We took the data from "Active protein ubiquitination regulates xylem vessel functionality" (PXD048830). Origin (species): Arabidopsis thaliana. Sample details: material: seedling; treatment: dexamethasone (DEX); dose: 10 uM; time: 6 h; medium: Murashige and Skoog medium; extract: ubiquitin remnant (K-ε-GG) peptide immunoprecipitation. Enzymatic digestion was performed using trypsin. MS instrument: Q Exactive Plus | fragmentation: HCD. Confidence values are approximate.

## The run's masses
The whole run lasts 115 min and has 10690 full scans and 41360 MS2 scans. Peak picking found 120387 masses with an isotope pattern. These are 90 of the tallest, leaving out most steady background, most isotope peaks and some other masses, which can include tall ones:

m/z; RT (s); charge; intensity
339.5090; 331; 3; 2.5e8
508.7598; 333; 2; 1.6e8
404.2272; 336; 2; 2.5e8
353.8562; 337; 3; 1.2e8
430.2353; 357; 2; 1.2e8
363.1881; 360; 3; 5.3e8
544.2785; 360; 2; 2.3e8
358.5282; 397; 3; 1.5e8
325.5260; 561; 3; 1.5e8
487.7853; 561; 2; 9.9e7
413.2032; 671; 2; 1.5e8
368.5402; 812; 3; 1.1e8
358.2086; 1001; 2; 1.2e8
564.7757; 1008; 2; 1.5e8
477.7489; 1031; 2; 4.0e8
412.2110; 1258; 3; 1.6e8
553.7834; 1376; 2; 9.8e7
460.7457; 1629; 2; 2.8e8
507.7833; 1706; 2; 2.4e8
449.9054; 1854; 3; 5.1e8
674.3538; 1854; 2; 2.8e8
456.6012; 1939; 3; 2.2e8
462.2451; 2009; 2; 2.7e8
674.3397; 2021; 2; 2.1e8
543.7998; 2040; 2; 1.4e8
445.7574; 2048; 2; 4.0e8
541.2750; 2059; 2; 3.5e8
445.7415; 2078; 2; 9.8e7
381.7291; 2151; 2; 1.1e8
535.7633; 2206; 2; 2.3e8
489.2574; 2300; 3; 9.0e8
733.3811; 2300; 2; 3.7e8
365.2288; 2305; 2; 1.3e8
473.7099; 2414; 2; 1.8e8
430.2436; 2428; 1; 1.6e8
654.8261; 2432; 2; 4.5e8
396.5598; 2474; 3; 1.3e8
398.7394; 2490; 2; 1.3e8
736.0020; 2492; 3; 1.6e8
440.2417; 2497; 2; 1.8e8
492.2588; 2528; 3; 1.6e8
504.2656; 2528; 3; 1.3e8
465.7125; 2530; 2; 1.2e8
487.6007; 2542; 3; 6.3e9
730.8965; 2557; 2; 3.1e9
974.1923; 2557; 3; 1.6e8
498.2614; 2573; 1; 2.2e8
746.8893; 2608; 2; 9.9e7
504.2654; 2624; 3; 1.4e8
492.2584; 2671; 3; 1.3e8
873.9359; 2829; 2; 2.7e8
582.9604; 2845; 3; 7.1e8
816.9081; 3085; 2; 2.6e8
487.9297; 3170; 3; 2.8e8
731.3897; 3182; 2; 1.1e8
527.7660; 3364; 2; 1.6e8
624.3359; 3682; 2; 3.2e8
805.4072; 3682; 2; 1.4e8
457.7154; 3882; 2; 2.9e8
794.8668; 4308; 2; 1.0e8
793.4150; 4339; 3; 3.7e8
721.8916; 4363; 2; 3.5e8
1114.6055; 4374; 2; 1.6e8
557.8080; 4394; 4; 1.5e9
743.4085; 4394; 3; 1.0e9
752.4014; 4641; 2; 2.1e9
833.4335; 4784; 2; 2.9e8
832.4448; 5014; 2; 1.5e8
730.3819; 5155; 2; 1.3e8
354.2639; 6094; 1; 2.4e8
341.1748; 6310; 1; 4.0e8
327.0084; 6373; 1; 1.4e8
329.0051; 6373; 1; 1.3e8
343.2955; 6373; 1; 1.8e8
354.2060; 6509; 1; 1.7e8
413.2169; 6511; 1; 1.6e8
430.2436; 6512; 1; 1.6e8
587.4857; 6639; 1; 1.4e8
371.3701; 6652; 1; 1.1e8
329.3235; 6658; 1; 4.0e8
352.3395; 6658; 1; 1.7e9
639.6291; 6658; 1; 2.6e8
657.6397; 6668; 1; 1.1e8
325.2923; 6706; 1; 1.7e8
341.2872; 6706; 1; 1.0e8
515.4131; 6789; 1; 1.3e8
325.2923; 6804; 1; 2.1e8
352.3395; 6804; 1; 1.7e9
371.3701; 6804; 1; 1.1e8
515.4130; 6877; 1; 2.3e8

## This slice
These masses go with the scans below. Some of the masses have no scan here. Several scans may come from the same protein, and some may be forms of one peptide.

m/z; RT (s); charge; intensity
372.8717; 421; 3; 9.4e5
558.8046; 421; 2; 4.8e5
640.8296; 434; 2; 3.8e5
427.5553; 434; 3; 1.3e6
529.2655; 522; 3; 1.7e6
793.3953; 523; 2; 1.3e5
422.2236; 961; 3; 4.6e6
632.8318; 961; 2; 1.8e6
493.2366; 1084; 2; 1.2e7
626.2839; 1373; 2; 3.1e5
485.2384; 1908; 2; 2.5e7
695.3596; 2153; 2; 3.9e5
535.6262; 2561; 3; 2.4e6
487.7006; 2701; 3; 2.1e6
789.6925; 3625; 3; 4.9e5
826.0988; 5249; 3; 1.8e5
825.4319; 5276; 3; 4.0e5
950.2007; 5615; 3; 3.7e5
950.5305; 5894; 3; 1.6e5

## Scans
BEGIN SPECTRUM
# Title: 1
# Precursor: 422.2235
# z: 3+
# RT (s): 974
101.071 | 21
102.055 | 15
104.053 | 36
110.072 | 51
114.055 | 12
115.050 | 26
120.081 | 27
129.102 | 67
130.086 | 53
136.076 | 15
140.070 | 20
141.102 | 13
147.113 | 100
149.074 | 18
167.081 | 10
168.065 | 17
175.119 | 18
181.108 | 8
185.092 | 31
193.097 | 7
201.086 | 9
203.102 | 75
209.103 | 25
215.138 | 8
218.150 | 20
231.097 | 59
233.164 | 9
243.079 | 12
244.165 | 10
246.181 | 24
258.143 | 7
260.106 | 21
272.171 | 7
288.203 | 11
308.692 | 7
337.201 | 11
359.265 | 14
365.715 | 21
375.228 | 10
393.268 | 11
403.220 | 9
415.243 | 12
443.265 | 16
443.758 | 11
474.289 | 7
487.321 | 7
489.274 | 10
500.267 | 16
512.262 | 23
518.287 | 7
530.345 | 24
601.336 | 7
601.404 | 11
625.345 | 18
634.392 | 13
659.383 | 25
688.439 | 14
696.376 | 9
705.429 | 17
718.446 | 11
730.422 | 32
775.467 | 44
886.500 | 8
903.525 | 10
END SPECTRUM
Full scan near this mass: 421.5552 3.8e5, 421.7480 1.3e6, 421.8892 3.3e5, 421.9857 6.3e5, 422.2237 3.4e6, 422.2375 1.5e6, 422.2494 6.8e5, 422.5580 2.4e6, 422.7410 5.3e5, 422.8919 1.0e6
Fragment assignments: 147.113: y1, 203.102: a2, 129.102: y1-H2O, 231.097: b2, 130.086: y1-NH3, 775.467: y6, 104.053: imm(M), 246.181: y2, 101.071: imm(Q), 443.265: y7-H2O^2+, 102.055: imm(E), 359.265: y3, 688.439: y5, 601.404: y4, 903.525: y7, 886.500: y7-NH3
Peptide: TEMQSSK(+114.04)LVK
P(correct): 99%
Other contenders: n/a
Source protein: Phototropin-2 (PHOT2, P93025)

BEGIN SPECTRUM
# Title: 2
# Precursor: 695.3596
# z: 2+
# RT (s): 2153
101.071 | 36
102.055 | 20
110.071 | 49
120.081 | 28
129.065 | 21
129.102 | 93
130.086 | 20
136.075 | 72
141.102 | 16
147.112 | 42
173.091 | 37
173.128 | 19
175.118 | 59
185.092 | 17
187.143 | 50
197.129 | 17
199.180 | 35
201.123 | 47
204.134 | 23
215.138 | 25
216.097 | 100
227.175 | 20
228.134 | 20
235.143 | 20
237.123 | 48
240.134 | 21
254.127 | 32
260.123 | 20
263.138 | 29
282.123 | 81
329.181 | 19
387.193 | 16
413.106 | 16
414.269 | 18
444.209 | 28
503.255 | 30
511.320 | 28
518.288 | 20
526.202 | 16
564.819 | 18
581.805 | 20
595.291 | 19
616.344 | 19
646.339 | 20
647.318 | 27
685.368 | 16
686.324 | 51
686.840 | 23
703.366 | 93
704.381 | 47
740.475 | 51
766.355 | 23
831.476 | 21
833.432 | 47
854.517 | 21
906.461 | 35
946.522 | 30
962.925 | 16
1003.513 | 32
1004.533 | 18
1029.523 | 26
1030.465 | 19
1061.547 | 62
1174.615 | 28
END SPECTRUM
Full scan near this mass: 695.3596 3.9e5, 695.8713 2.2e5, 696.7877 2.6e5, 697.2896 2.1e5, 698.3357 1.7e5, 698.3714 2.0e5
Fragment assignments: 216.097: b2, 129.102: y1-H2O, 1061.547: y8, 686.324: b6, 833.432: y6, 704.381: y5, 147.112: y1, 946.522: y7, 444.209: b4, 1174.615: y9, 686.840: precursor-NH3^2+, 102.055: imm(E), 518.288: y3, 130.086: y1-NH3, 329.181: b3
Peptide: TNLDLESVK(+114.04)EK
P(correct): 90%
Other contenders: n/a
Source protein: 26S proteasome regulatory subunit 6A homolog B (RPT5B, O04019)

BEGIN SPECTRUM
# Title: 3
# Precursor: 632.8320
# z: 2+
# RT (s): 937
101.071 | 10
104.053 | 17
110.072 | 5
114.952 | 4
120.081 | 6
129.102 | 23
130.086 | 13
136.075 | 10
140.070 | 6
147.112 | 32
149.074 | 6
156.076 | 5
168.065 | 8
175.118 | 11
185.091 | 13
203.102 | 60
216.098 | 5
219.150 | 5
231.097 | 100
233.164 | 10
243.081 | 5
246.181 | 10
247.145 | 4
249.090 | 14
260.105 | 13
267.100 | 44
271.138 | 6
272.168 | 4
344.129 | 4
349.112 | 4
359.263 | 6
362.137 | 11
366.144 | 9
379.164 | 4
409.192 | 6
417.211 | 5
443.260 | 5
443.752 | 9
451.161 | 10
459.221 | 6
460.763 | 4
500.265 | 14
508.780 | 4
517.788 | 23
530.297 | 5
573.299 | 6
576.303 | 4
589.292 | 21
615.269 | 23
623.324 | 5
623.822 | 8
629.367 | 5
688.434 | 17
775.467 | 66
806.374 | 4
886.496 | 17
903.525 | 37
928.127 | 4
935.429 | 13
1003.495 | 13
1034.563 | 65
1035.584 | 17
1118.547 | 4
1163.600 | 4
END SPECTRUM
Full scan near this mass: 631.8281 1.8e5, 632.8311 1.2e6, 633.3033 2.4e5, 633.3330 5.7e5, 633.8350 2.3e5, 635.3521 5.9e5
The same neutral mass as scan 1, in a different charge state. The peaks in common include that scan's b2, y1, y2, y3, y5, y6 and y7.
Fragment assignments: 231.097: b2, 775.467: y6, 1034.563: y8, 203.102: a2, 903.525: y7, 147.112: y1, 129.102: y1-H2O, 517.788: y8^2+, 104.053: imm(M), 688.434: y5, 886.496: y7-NH3, 130.086: y1-NH3, 260.105: int MQ, 362.137: b3, 246.181: y2, 101.071: imm(Q), 443.752: y7-NH3^2+, 623.822: precursor-H2O^2+, 359.263: y3, 573.299: y9-H2O^2+, 417.211: int SSK(+114.04), 443.260: y7-H2O^2+, 216.098: int QS, 1118.547: b9, 344.129: b3-H2O, 1163.600: y9, 508.780: y8-H2O^2+
Peptide: TEMQSSK(+114.04)LVK
P(correct): 99%
Other contenders: n/a
Source protein: Phototropin-2 (PHOT2, P93025)

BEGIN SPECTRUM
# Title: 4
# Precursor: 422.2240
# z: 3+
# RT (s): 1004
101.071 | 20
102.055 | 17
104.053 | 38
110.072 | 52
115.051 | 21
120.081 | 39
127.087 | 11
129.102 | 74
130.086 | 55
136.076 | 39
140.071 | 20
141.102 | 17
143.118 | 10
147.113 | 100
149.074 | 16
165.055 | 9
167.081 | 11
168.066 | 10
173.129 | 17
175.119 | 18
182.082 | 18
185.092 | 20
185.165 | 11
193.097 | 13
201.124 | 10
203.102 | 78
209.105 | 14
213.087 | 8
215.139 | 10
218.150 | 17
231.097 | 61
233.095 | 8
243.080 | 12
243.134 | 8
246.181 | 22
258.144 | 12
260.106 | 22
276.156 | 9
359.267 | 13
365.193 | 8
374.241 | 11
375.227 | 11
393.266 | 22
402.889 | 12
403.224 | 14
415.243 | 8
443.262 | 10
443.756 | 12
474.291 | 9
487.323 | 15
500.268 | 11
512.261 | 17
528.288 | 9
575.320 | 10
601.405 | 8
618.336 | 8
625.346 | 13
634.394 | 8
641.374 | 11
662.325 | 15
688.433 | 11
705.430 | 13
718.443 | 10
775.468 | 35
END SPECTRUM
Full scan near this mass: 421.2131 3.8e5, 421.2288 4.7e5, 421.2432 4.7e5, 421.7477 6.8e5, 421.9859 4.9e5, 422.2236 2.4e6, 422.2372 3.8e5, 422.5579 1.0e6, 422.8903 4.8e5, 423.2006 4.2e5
Same neutral mass as scan 3, in a different charge state. Recurring here: that scan's b2, y1, y2, y3, y5 and y6.
Fragment assignments: 147.113: y1, 203.102: a2, 129.102: y1-H2O, 231.097: b2, 130.086: y1-NH3, 104.053: imm(M), 775.468: y6, 246.181: y2, 101.071: imm(Q), 102.055: imm(E), 359.267: y3, 443.756: y7-NH3^2+, 688.433: y5, 443.262: y7-H2O^2+, 601.405: y4, 213.087: b2-H2O
Peptide: TEMQSSK(+114.04)LVK
P(correct): 99%
Other contenders: n/a
Source protein: Phototropin-2 (PHOT2, P93025)

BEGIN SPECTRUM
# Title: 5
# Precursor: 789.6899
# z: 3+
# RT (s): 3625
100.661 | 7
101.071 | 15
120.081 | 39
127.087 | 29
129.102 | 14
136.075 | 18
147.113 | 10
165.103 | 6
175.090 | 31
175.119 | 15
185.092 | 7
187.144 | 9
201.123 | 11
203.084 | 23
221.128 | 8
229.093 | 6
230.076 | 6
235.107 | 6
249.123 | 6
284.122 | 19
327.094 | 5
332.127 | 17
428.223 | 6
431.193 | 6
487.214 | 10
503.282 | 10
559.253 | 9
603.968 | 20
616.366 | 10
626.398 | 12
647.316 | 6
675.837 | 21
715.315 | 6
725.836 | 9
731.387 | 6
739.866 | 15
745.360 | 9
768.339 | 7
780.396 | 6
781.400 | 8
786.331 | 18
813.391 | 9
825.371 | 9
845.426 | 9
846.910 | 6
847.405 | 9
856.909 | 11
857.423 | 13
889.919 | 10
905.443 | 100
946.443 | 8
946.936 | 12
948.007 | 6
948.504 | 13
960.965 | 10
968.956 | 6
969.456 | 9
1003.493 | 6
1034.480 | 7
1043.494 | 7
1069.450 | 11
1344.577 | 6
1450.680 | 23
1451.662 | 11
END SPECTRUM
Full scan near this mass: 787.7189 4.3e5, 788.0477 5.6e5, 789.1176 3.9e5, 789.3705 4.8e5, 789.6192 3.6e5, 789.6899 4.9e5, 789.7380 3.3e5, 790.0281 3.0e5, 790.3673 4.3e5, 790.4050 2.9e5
Fragment assignments: 175.090: a2, 203.084: b2, 1450.680: y13, 136.075: imm(Y), 332.127: b3, 129.102: y1-H2O, 616.366: y6, 503.282: y5, 147.113: y1, 487.214: int DEK(+114.04), 969.456: y16^2+ iso1, 725.836: y13^2+, 847.405: y14^2+ iso1, 845.426: y8, 431.193: b4, 846.910: y14^2+, 731.387: y7, 968.956: y16^2+
Peptide: AMEVDEK(+114.04)PTEDYNDIGGLEK
P(correct): 99%
Other contenders: n/a
Source protein: 26S proteasome regulatory subunit 6A homolog B (RPT5B, O04019) (or a close relative)

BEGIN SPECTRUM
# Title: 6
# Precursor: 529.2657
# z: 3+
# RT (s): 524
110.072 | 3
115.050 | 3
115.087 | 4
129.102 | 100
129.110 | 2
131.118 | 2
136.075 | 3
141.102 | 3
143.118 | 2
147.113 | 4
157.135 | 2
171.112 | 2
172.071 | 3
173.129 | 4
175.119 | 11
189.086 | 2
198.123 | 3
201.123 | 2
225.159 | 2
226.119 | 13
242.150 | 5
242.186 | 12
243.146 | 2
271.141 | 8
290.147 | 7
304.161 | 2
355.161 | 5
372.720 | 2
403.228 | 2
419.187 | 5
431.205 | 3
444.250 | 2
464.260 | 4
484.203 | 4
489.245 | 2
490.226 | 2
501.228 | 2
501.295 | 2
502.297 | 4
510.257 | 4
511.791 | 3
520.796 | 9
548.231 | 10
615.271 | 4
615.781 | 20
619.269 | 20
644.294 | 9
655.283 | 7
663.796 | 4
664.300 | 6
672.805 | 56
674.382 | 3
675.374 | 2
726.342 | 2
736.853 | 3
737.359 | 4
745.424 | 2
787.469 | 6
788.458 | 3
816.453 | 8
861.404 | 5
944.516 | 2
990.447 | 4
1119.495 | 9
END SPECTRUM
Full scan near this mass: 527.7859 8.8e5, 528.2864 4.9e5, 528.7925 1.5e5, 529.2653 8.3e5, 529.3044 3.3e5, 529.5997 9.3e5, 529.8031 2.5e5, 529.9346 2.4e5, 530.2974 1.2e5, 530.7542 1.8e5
Fragment assignments: 672.805: y10^2+, 619.269: y5, 242.186: b2, 175.119: y1, 548.231: y4, 1119.495: y8, 290.147: y2, 664.300: y10-H2O^2+ iso1, 419.187: y3, 355.161: int PQE, 861.404: y6, 663.796: y10-H2O^2+, 484.203: int PQEE, 990.447: y7, 615.271: y9-H2O^2+, 737.359: y11^2+ iso1, 736.853: y11^2+, 431.205: y6^2+, 726.342: int PQEEK(+114.04), 501.228: int EEK(+114.04), 225.159: b2-NH3
Peptide: LKPQEEK(+114.04)AEEDR
P(correct): 99%
Other contenders: n/a
Source protein: 26S proteasome regulatory subunit 4 homolog A (RPT2A, Q9SZD4) (or a close relative)

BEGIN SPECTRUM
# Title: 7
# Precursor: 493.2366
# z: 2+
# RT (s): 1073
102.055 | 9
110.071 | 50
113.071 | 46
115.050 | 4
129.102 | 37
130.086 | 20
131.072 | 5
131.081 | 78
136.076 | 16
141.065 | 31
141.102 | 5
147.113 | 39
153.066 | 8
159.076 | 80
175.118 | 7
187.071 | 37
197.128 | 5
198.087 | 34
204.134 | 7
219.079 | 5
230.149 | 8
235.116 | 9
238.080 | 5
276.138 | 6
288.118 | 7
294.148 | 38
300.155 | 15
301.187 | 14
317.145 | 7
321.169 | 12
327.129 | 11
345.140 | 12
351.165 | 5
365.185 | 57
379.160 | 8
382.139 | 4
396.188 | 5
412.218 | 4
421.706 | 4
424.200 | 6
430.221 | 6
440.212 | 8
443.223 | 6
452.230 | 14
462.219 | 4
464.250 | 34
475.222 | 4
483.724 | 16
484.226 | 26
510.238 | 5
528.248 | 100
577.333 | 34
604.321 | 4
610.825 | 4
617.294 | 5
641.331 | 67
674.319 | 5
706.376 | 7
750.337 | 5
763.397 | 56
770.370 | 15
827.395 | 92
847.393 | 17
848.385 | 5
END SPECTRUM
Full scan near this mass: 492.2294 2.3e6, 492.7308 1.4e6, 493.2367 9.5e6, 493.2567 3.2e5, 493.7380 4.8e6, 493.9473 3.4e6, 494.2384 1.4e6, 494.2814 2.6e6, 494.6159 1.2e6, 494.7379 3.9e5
Fragment assignments: 528.248: y4, 827.395: y7, 159.076: b2, 131.081: a2, 641.331: y5, 365.185: y3, 763.397: y7-CH4SO, 147.113: y1, 294.148: y2, 129.102: y1-H2O, 187.071: int GE, 198.087: b3-H2O, 464.250: y4-CH4SO, 577.333: y5-CH4SO, 141.065: b2-H2O, 484.226: precursor-H2O^2+, 130.086: y1-NH3, 136.076: imm(Y), 770.370: y6, 300.155: int GEL, 301.187: y3-CH4SO, 321.169: y5^2+, 345.140: b4, 327.129: b4-H2O, 102.055: imm(E), 230.149: y2-CH4SO, 440.212: b5-H2O, 706.376: y6-CH4SO, 317.145: a4, 288.118: int TGE, 276.138: y2-H2O, 219.079: int AM(+15.99), 510.238: y4-H2O, 674.319: b7-H2O, 382.139: int YAM(+15.99)
Peptide: GTGELYAM(+15.99)K
P(correct): 99%
Other contenders: n/a
Source protein: Phototropin-2 (PHOT2, P93025)

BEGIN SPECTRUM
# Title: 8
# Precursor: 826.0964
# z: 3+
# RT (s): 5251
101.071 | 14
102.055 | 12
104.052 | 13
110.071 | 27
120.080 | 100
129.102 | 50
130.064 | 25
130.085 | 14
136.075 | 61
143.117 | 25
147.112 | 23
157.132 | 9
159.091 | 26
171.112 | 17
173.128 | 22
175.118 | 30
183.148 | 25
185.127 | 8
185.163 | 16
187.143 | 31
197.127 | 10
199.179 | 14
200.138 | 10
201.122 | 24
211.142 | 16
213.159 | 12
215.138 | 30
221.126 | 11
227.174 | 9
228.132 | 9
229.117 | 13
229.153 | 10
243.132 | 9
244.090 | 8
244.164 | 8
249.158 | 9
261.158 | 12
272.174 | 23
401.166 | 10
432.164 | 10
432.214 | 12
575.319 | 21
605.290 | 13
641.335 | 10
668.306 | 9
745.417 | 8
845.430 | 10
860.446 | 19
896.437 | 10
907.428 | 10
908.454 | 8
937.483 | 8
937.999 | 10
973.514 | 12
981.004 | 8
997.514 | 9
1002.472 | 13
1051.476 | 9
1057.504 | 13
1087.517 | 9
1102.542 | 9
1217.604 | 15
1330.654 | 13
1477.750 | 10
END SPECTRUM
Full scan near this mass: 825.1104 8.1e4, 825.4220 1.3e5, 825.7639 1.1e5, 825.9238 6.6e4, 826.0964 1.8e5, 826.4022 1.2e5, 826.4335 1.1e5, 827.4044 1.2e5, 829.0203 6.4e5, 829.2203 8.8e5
Fragment assignments: 120.080: imm(F), 175.118: y1, 143.117: a2, 575.319: y4, 860.446: y7, 171.112: b2, 1217.604: y10, 102.055: imm(E), 401.166: b4, 1477.750: y12, 997.514: b10, 228.132: int AVG, 937.483: y16^2+, 981.004: y17^2+, 745.417: y6
Peptide: VADDLSPSIVFIDEIDAVGTK(+114.04)R at M+2
P(correct): 90%
Other contenders: n/a
Source protein: 26S proteasome regulatory subunit 4 homolog A (RPT2A, Q9SZD4) (or a close relative)

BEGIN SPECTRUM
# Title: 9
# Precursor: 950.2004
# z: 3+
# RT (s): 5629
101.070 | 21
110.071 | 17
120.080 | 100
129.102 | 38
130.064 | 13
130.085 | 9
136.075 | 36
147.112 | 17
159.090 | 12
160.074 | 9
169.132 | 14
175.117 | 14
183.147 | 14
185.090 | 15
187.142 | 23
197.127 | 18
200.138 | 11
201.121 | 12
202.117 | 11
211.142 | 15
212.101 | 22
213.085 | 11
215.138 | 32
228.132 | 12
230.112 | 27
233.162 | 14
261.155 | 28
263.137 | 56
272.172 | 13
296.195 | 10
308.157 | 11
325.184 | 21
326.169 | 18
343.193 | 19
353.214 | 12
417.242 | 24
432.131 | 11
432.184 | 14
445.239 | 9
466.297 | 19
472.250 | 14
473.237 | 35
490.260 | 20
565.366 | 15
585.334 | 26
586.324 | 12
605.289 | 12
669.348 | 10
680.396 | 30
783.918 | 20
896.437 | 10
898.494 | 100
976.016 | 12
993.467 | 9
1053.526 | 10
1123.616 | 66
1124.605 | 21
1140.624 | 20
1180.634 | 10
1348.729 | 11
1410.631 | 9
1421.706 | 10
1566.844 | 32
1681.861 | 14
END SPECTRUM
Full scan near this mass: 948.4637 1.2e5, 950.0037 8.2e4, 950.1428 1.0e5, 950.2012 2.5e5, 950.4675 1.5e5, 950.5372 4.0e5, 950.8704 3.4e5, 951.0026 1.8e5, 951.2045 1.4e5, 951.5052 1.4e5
Fragment assignments: 120.080: imm(F), 898.494: y9, 1123.616: y21^2+, 129.102: y1-H2O, 473.237: b4-NH3, 215.138: int TI, 1566.844: y14, 261.155: y2, 230.112: b2, 585.334: b5-H2O, 417.242: y4, 187.142: int TI-CO, 212.101: b2-H2O, 325.184: b3-H2O, 101.070: a1, 1140.624: y10, 783.918: y14^2+, 490.260: b4, 343.193: b3, 466.297: int PVVGL, 197.127: int PV, 326.169: b3-NH3, 147.112: y1, 211.142: int LP, 565.366: int PVVGLV, 472.250: b4-H2O, 169.132: int PV-CO, 183.147: int LP-CO, 1681.861: y15, 353.214: int PVVG, 586.324: b5-NH3, 976.016: y18^2+, 213.085: b2-NH3, 202.117: a2, 669.348: int PDTLK(+114.04), 296.195: int PVV, 130.085: y1-NH3
Peptide: QTIFLPVVGLVDPDTLK(+114.04)PGDLVGVNK
P(correct): 90%
Other contenders: n/a
Source protein: 26S proteasome regulatory subunit 6A homolog B (RPT5B, O04019)

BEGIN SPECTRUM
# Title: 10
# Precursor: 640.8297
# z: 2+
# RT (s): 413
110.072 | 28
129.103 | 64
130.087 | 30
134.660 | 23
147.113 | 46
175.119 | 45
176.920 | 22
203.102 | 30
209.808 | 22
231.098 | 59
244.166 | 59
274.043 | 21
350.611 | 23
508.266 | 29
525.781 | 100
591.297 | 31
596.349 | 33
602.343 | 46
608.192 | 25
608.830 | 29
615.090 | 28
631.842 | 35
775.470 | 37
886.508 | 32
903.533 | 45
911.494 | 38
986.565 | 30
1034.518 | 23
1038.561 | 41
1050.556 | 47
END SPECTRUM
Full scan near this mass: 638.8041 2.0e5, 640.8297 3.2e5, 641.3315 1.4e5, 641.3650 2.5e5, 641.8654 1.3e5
Relative to scan 4, this peptide measures about 15.99 Da heavier. The peaks in common include scan 4's b2, y1 and y6.
Fragment assignments: 525.781: y8^2+, 129.103: y1-H2O, 231.098: b2, 1050.556: y8, 147.113: y1, 903.533: y7, 775.470: y6, 886.508: y7-NH3, 203.102: a2, 986.565: y8-CH4SO, 130.087: y1-NH3, 608.830: precursor-CH4SO^2+
Peptide: TEM(+15.99)QSSK(+114.04)LVK
P(correct): 90%
Other contenders: n/a
Source protein: Phototropin-2 (PHOT2, P93025)

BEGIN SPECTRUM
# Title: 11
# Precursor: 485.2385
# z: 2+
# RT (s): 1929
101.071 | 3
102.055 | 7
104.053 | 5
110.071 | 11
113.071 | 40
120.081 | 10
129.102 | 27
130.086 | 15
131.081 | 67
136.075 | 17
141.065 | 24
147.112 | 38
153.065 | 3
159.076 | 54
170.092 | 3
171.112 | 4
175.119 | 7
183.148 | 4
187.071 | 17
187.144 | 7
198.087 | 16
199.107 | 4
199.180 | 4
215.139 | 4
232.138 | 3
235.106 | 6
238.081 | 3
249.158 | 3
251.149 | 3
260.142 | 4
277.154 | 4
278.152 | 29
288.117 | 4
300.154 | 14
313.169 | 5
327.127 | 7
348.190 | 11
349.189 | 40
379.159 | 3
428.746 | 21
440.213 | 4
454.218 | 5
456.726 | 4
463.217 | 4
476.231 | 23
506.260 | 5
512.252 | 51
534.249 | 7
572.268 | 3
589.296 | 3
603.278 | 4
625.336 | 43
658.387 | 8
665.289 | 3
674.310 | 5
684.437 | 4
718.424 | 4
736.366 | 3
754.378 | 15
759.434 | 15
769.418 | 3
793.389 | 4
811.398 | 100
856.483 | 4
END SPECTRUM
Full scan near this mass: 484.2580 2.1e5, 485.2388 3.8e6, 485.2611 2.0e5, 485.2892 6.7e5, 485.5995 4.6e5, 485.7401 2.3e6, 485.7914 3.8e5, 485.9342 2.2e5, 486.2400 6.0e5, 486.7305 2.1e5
Against scan 7, this peptide measures about 16.00 Da lighter. Recurring here: scan 7's b2 and y1. Moved by the same mass, divided by the ion's charge: scan 7's y2 to 278.152, y3 to 349.189, y4 to 512.252, y5 to 625.336, y5^2+ to 313.169.
Fragment assignments: 811.398: y7, 131.081: a2, 159.076: b2, 512.252: y4, 625.336: y5, 349.189: y3, 147.112: y1, 278.152: y2, 129.102: y1-H2O, 141.065: b2-H2O, 476.231: precursor-H2O^2+, 187.071: int GE, 136.075: imm(Y), 198.087: b3-H2O, 754.378: y6, 130.086: y1-NH3, 300.154: int GEL, 348.190: int LYA, 102.055: imm(E), 327.127: b4-H2O, 235.106: int YA, 313.169: y5^2+, 104.053: imm(M), 674.310: b7-H2O, 260.142: y2-H2O, 463.217: int GELY, 288.117: int TGE, 456.726: y8^2+, 440.213: b5-H2O, 793.389: y7-H2O, 277.154: int LY, 603.278: b6-H2O, 249.158: int LY-CO, 736.366: y6-H2O
Peptide: GTGELYAMK
P(correct): 99%
Other contenders: n/a
Source protein: Phototropin-2 (PHOT2, P93025)

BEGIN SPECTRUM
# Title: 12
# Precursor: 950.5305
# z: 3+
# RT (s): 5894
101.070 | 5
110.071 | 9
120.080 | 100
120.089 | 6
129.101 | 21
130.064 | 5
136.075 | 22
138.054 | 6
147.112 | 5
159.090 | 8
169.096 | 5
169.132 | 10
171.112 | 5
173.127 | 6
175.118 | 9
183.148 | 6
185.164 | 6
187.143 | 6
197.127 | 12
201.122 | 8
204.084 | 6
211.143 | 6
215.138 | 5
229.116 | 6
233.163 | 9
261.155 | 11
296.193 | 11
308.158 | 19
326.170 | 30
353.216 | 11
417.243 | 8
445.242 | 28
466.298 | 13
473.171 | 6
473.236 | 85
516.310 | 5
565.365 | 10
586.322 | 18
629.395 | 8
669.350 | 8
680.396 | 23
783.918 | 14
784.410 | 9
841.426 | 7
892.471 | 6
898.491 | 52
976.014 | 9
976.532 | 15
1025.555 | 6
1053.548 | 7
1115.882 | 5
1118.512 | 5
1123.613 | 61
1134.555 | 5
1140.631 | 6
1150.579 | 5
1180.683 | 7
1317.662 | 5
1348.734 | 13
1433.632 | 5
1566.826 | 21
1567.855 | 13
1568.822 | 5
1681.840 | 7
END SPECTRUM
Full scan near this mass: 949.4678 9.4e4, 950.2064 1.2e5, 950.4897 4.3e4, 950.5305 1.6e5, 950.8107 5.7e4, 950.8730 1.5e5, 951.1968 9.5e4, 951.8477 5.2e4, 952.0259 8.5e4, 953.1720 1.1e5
Compared with scan 9, this peptide measures about 0.99 Da heavier. Shared peaks include scan 9's y4, y9, y10, y14, y14^2+, y15, y18^2+ and y21^2+.
Fragment assignments: 120.080: imm(F), 473.236: b4-H2O, 1123.613: y21^2+, 898.491: y9, 326.170: b3-H2O, 129.101: y1-H2O, 1566.826: y14, 586.322: b5-H2O, 976.532: b17^2+, 783.918: y14^2+, 466.298: int PVVGL, 197.127: int PV, 296.193: int PVV, 353.216: int PVVG, 261.155: y2, 169.132: int PV-CO, 565.365: int PVVGLV, 784.410: y8-NH3, 976.014: y18^2+, 417.243: y4, 201.122: int DL-CO, 629.395: y6, 669.350: int PDTLK(+114.04), 841.426: y15^2+, 1681.840: y15, 229.116: int DL, 211.143: int LP, 1025.555: y19^2+, 183.148: int LP-CO, 187.143: int TI-CO, 1140.631: y10, 147.112: y1, 215.138: int TI, 171.112: int GL, 516.310: y5
Peptide: Q(+0.98)TIFLPVVGLVDPDTLK(+114.04)PGDLVGVNK
P(correct): 85%
Other contenders: n/a
Source protein: 26S proteasome regulatory subunit 6A homolog B (RPT5B, O04019)

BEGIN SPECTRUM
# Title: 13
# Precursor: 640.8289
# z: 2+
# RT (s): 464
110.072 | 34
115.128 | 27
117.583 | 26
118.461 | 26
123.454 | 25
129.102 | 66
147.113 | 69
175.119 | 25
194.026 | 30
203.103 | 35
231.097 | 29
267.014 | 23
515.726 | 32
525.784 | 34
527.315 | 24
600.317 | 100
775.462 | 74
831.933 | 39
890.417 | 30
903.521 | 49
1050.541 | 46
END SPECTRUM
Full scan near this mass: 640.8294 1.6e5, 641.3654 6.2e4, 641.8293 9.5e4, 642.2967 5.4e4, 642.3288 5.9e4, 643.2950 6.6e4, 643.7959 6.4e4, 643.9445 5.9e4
Same precursor as scan 10. Shared peaks include scan 10's b2, y1, y6, y7, y8 and y8^2+.
Fragment assignments: 775.462: y6, 147.113: y1, 129.102: y1-H2O, 903.521: y7, 1050.541: y8, 203.103: a2, 525.784: y8^2+, 231.097: b2
Peptide: TEM(+15.99)QSSK(+114.04)LVK
P(correct): 90%
Other contenders: n/a
Source protein: Phototropin-2 (PHOT2, P93025)

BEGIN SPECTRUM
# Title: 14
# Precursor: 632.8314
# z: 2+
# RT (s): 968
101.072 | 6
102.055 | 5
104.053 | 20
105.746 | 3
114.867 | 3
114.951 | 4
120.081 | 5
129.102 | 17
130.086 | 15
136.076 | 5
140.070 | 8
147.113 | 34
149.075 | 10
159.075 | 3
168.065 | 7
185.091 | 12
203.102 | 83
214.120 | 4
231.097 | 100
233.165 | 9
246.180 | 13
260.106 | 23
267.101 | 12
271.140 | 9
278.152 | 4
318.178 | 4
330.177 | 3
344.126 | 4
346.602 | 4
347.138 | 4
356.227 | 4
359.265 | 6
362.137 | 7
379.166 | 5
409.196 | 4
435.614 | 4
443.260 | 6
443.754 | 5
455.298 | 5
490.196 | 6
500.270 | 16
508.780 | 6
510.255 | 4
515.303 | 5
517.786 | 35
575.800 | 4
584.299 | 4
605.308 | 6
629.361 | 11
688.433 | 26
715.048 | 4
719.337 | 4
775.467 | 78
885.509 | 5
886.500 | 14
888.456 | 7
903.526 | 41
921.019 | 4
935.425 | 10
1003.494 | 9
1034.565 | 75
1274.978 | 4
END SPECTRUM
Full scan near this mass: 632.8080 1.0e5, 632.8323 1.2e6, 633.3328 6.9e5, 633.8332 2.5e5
Same neutral mass as scan 1, at another charge and at about the same time. The peaks in common include that scan's b2, y1, y2, y3, y5, y6 and y7.
Fragment assignments: 231.097: b2, 203.102: a2, 775.467: y6, 1034.565: y8, 903.526: y7, 517.786: y8^2+, 147.113: y1, 688.433: y5, 260.106: int MQ, 104.053: imm(M), 129.102: y1-H2O, 130.086: y1-NH3, 886.500: y7-NH3, 246.180: y2, 362.137: b3, 508.780: y8-H2O^2+, 443.260: y7-H2O^2+, 359.265: y3, 490.196: b4, 101.072: imm(Q), 443.754: y7-NH3^2+, 455.298: int K(+114.04)LV, 102.055: imm(E), 885.509: y7-H2O, 347.138: int MQS, 344.126: b3-H2O, 356.227: int K(+114.04)L, 330.177: int SK(+114.04)
Peptide: TEMQSSK(+114.04)LVK
P(correct): 99%
Other contenders: n/a
Source protein: Phototropin-2 (PHOT2, P93025)

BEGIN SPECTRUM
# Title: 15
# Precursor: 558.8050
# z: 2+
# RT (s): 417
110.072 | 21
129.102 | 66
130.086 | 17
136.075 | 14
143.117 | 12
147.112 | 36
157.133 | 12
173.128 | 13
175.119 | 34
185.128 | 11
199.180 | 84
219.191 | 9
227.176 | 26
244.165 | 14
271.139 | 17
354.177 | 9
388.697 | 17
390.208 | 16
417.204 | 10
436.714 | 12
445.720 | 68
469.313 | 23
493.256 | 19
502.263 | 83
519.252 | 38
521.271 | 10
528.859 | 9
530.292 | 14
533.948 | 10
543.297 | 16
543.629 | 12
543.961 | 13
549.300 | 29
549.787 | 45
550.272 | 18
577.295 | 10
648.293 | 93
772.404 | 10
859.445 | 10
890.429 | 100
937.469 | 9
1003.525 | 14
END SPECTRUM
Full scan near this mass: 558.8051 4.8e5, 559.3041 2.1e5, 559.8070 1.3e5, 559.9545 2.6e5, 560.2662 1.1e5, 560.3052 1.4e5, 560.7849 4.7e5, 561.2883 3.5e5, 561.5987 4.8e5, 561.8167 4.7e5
Fragment assignments: 890.429: y6, 648.293: y5, 199.180: a2, 502.263: y7^2+, 445.720: y6^2+, 519.252: y4, 175.119: y1, 227.176: b2, 469.313: b3, 493.256: y7-H2O^2+, 390.208: y3, 1003.525: y7, 436.714: y6-H2O^2+
Peptide: ILK(+114.04)EESQR
P(correct): 90%
Other contenders: n/a
Source protein: 26S proteasome regulatory subunit 6A homolog B (RPT5B, O04019)

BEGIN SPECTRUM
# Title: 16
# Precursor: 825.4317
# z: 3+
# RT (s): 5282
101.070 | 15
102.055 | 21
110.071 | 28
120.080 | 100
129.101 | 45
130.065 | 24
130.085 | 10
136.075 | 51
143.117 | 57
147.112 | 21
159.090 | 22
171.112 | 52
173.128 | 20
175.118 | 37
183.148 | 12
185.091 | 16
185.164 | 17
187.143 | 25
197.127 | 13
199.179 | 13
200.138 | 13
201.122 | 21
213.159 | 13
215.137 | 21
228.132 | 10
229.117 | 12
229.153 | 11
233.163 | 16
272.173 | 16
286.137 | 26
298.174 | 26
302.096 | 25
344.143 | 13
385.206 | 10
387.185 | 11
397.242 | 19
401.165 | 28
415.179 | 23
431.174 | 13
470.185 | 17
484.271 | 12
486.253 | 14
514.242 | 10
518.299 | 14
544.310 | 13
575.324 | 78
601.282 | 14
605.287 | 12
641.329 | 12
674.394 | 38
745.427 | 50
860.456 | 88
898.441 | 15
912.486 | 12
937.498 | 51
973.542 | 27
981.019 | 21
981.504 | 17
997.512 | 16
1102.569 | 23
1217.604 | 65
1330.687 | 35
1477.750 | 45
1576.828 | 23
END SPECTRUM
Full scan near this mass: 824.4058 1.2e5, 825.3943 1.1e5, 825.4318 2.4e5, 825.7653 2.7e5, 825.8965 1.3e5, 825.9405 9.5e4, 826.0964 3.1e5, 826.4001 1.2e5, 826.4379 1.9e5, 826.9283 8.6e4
Fragment assignments: 120.080: imm(F), 860.456: y7, 575.324: y4, 1217.604: y10, 143.117: a2, 171.112: b2, 937.498: y16^2+, 745.427: y6, 1477.750: y12, 674.394: y5, 175.118: y1, 1330.687: y11, 401.165: b4, 973.542: y8, 298.174: int LSP, 286.137: b3, 302.096: int ADD, 1102.569: y9, 1576.828: y13, 415.179: int ADDL, 201.122: int LS, 102.055: imm(E), 981.019: y17^2+, 173.128: int LS-CO, 397.242: int PSIV, 185.164: int IV-CO, 997.512: b10, 185.091: int SP, 898.441: b9, 601.282: b6, 486.253: a5, 518.299: y3, 213.159: int IV, 431.174: int DDLS, 544.310: int PSIVF, 344.143: int DDL, 229.117: int DL, 385.206: int LSPS, 228.132: int AVG, 514.242: b5
Peptide: VADDLSPSIVFIDEIDAVGTK(+114.04)R
P(correct): 99%
Other contenders: n/a
Source protein: 26S proteasome regulatory subunit 4 homolog A (RPT2A, Q9SZD4) (or a close relative)

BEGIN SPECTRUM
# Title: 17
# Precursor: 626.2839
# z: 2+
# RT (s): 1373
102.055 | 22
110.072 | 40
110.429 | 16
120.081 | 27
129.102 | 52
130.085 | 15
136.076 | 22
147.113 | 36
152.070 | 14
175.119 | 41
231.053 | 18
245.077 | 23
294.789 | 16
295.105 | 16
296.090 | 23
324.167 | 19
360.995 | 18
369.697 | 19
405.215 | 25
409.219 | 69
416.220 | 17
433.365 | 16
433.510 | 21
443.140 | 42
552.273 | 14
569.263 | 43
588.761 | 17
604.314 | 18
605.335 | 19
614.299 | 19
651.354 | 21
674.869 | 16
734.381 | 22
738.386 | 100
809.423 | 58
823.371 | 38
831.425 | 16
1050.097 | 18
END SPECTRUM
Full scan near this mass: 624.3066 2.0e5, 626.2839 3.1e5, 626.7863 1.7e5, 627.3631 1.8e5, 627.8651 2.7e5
Fragment assignments: 738.386: y5, 409.219: y3, 809.423: y6, 443.140: b4, 175.119: y1, 120.081: imm(F), 405.215: y6^2+, 245.077: int DE, 296.090: b3-H2O, 102.055: imm(E), 651.354: y4, 369.697: y5^2+
Peptide: (-17.03)-QSDEASK(+114.04)SFR
P(correct): 99%
Other contenders: n/a
Source protein: Phototropin-2 (PHOT2, P93025)

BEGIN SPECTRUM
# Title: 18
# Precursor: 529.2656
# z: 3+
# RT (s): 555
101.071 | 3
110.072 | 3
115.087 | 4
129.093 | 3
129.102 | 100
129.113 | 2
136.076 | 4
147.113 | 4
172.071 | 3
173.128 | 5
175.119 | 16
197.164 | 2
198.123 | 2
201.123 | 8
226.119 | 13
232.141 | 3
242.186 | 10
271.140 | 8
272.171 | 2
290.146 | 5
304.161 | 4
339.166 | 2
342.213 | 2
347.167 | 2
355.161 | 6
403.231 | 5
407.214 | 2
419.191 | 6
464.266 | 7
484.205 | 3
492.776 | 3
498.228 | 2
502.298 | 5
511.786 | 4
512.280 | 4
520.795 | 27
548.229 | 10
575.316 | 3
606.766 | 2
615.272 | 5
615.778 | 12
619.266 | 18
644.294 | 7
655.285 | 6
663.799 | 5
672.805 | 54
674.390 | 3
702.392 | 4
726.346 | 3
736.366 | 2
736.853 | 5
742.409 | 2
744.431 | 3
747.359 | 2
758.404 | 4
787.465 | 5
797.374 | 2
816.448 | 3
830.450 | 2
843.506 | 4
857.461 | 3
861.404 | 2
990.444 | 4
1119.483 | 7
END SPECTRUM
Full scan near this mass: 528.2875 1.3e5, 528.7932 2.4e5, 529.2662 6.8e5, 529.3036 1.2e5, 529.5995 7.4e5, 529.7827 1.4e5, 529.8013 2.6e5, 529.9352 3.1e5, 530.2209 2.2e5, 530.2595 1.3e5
The same precursor as scan 6. Shared peaks include that scan's y3, y4, y5, y6, y7, y8, y10^2+ and y11^2+.
Fragment assignments: 672.805: y10^2+, 619.266: y5, 175.119: y1, 242.186: b2, 548.229: y4, 1119.483: y8, 419.191: y3, 355.161: int PQE, 290.146: y2, 736.853: y11^2+, 615.272: y9-H2O^2+, 663.799: y10-H2O^2+, 990.444: y7, 101.071: imm(Q), 484.205: int PQEE, 726.346: int PQEEK(+114.04), 861.404: y6, 797.374: int PQEEK(+114.04)A, 129.113: imm(R)
Peptide: LKPQEEK(+114.04)AEEDR
P(correct): 99%
Other contenders: n/a
Source protein: 26S proteasome regulatory subunit 4 homolog A (RPT2A, Q9SZD4) (or a close relative)

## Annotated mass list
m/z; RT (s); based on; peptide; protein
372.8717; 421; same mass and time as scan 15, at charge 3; ILK(+114.04)EESQR; RPT5B
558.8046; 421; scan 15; ILK(+114.04)EESQR; RPT5B
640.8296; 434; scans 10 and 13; TEM(+15.99)QSSK(+114.04)LVK; PHOT2
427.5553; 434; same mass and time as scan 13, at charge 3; TEM(+15.99)QSSK(+114.04)LVK; PHOT2
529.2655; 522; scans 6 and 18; LKPQEEK(+114.04)AEEDR; RPT2A (or a close relative)
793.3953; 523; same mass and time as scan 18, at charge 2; LKPQEEK(+114.04)AEEDR; RPT2A (or a close relative)
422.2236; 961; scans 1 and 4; TEMQSSK(+114.04)LVK; PHOT2
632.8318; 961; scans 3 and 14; TEMQSSK(+114.04)LVK; PHOT2
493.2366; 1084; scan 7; GTGELYAM(+15.99)K; PHOT2
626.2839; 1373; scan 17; (-17.03)-QSDEASK(+114.04)SFR; PHOT2
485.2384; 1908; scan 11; GTGELYAMK; PHOT2
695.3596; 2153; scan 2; TNLDLESVK(+114.04)EK; RPT5B
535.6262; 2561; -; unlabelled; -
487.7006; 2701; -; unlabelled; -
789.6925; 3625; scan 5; AMEVDEK(+114.04)PTEDYNDIGGLEK; RPT5B (or a close relative)
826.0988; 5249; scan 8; VADDLSPSIVFIDEIDAVGTK(+114.04)R at M+2; RPT2A (or a close relative)
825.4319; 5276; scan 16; VADDLSPSIVFIDEIDAVGTK(+114.04)R; RPT2A (or a close relative)
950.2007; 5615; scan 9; QTIFLPVVGLVDPDTLK(+114.04)PGDLVGVNK; RPT5B
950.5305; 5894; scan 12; Q(+0.98)TIFLPVVGLVDPDTLK(+114.04)PGDLVGVNK; RPT5B

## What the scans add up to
- Scans 1, 3, 4, 7, 10, 11, 13, 14 and 17: 3 peptides of Phototropin-2 (PHOT2, P93025). These scans cover residues 312-321, 507-516 and 598-606 of its 915 residues.
- Scans 2, 5, 9, 12 and 15: 4 peptides of 26S proteasome regulatory subunit 6A homolog B (RPT5B, O04019). These scans cover residues 37-55, 114-139 and 158-177 of its 423 residues. 1 of the peptides could also come from a close relative.
- Scans 6, 8, 16 and 18: 2 peptides of 26S proteasome regulatory subunit 4 homolog A (RPT2A, Q9SZD4). These scans cover residues 88-99 and 276-297 of its 443 residues. Each could also come from a close relative.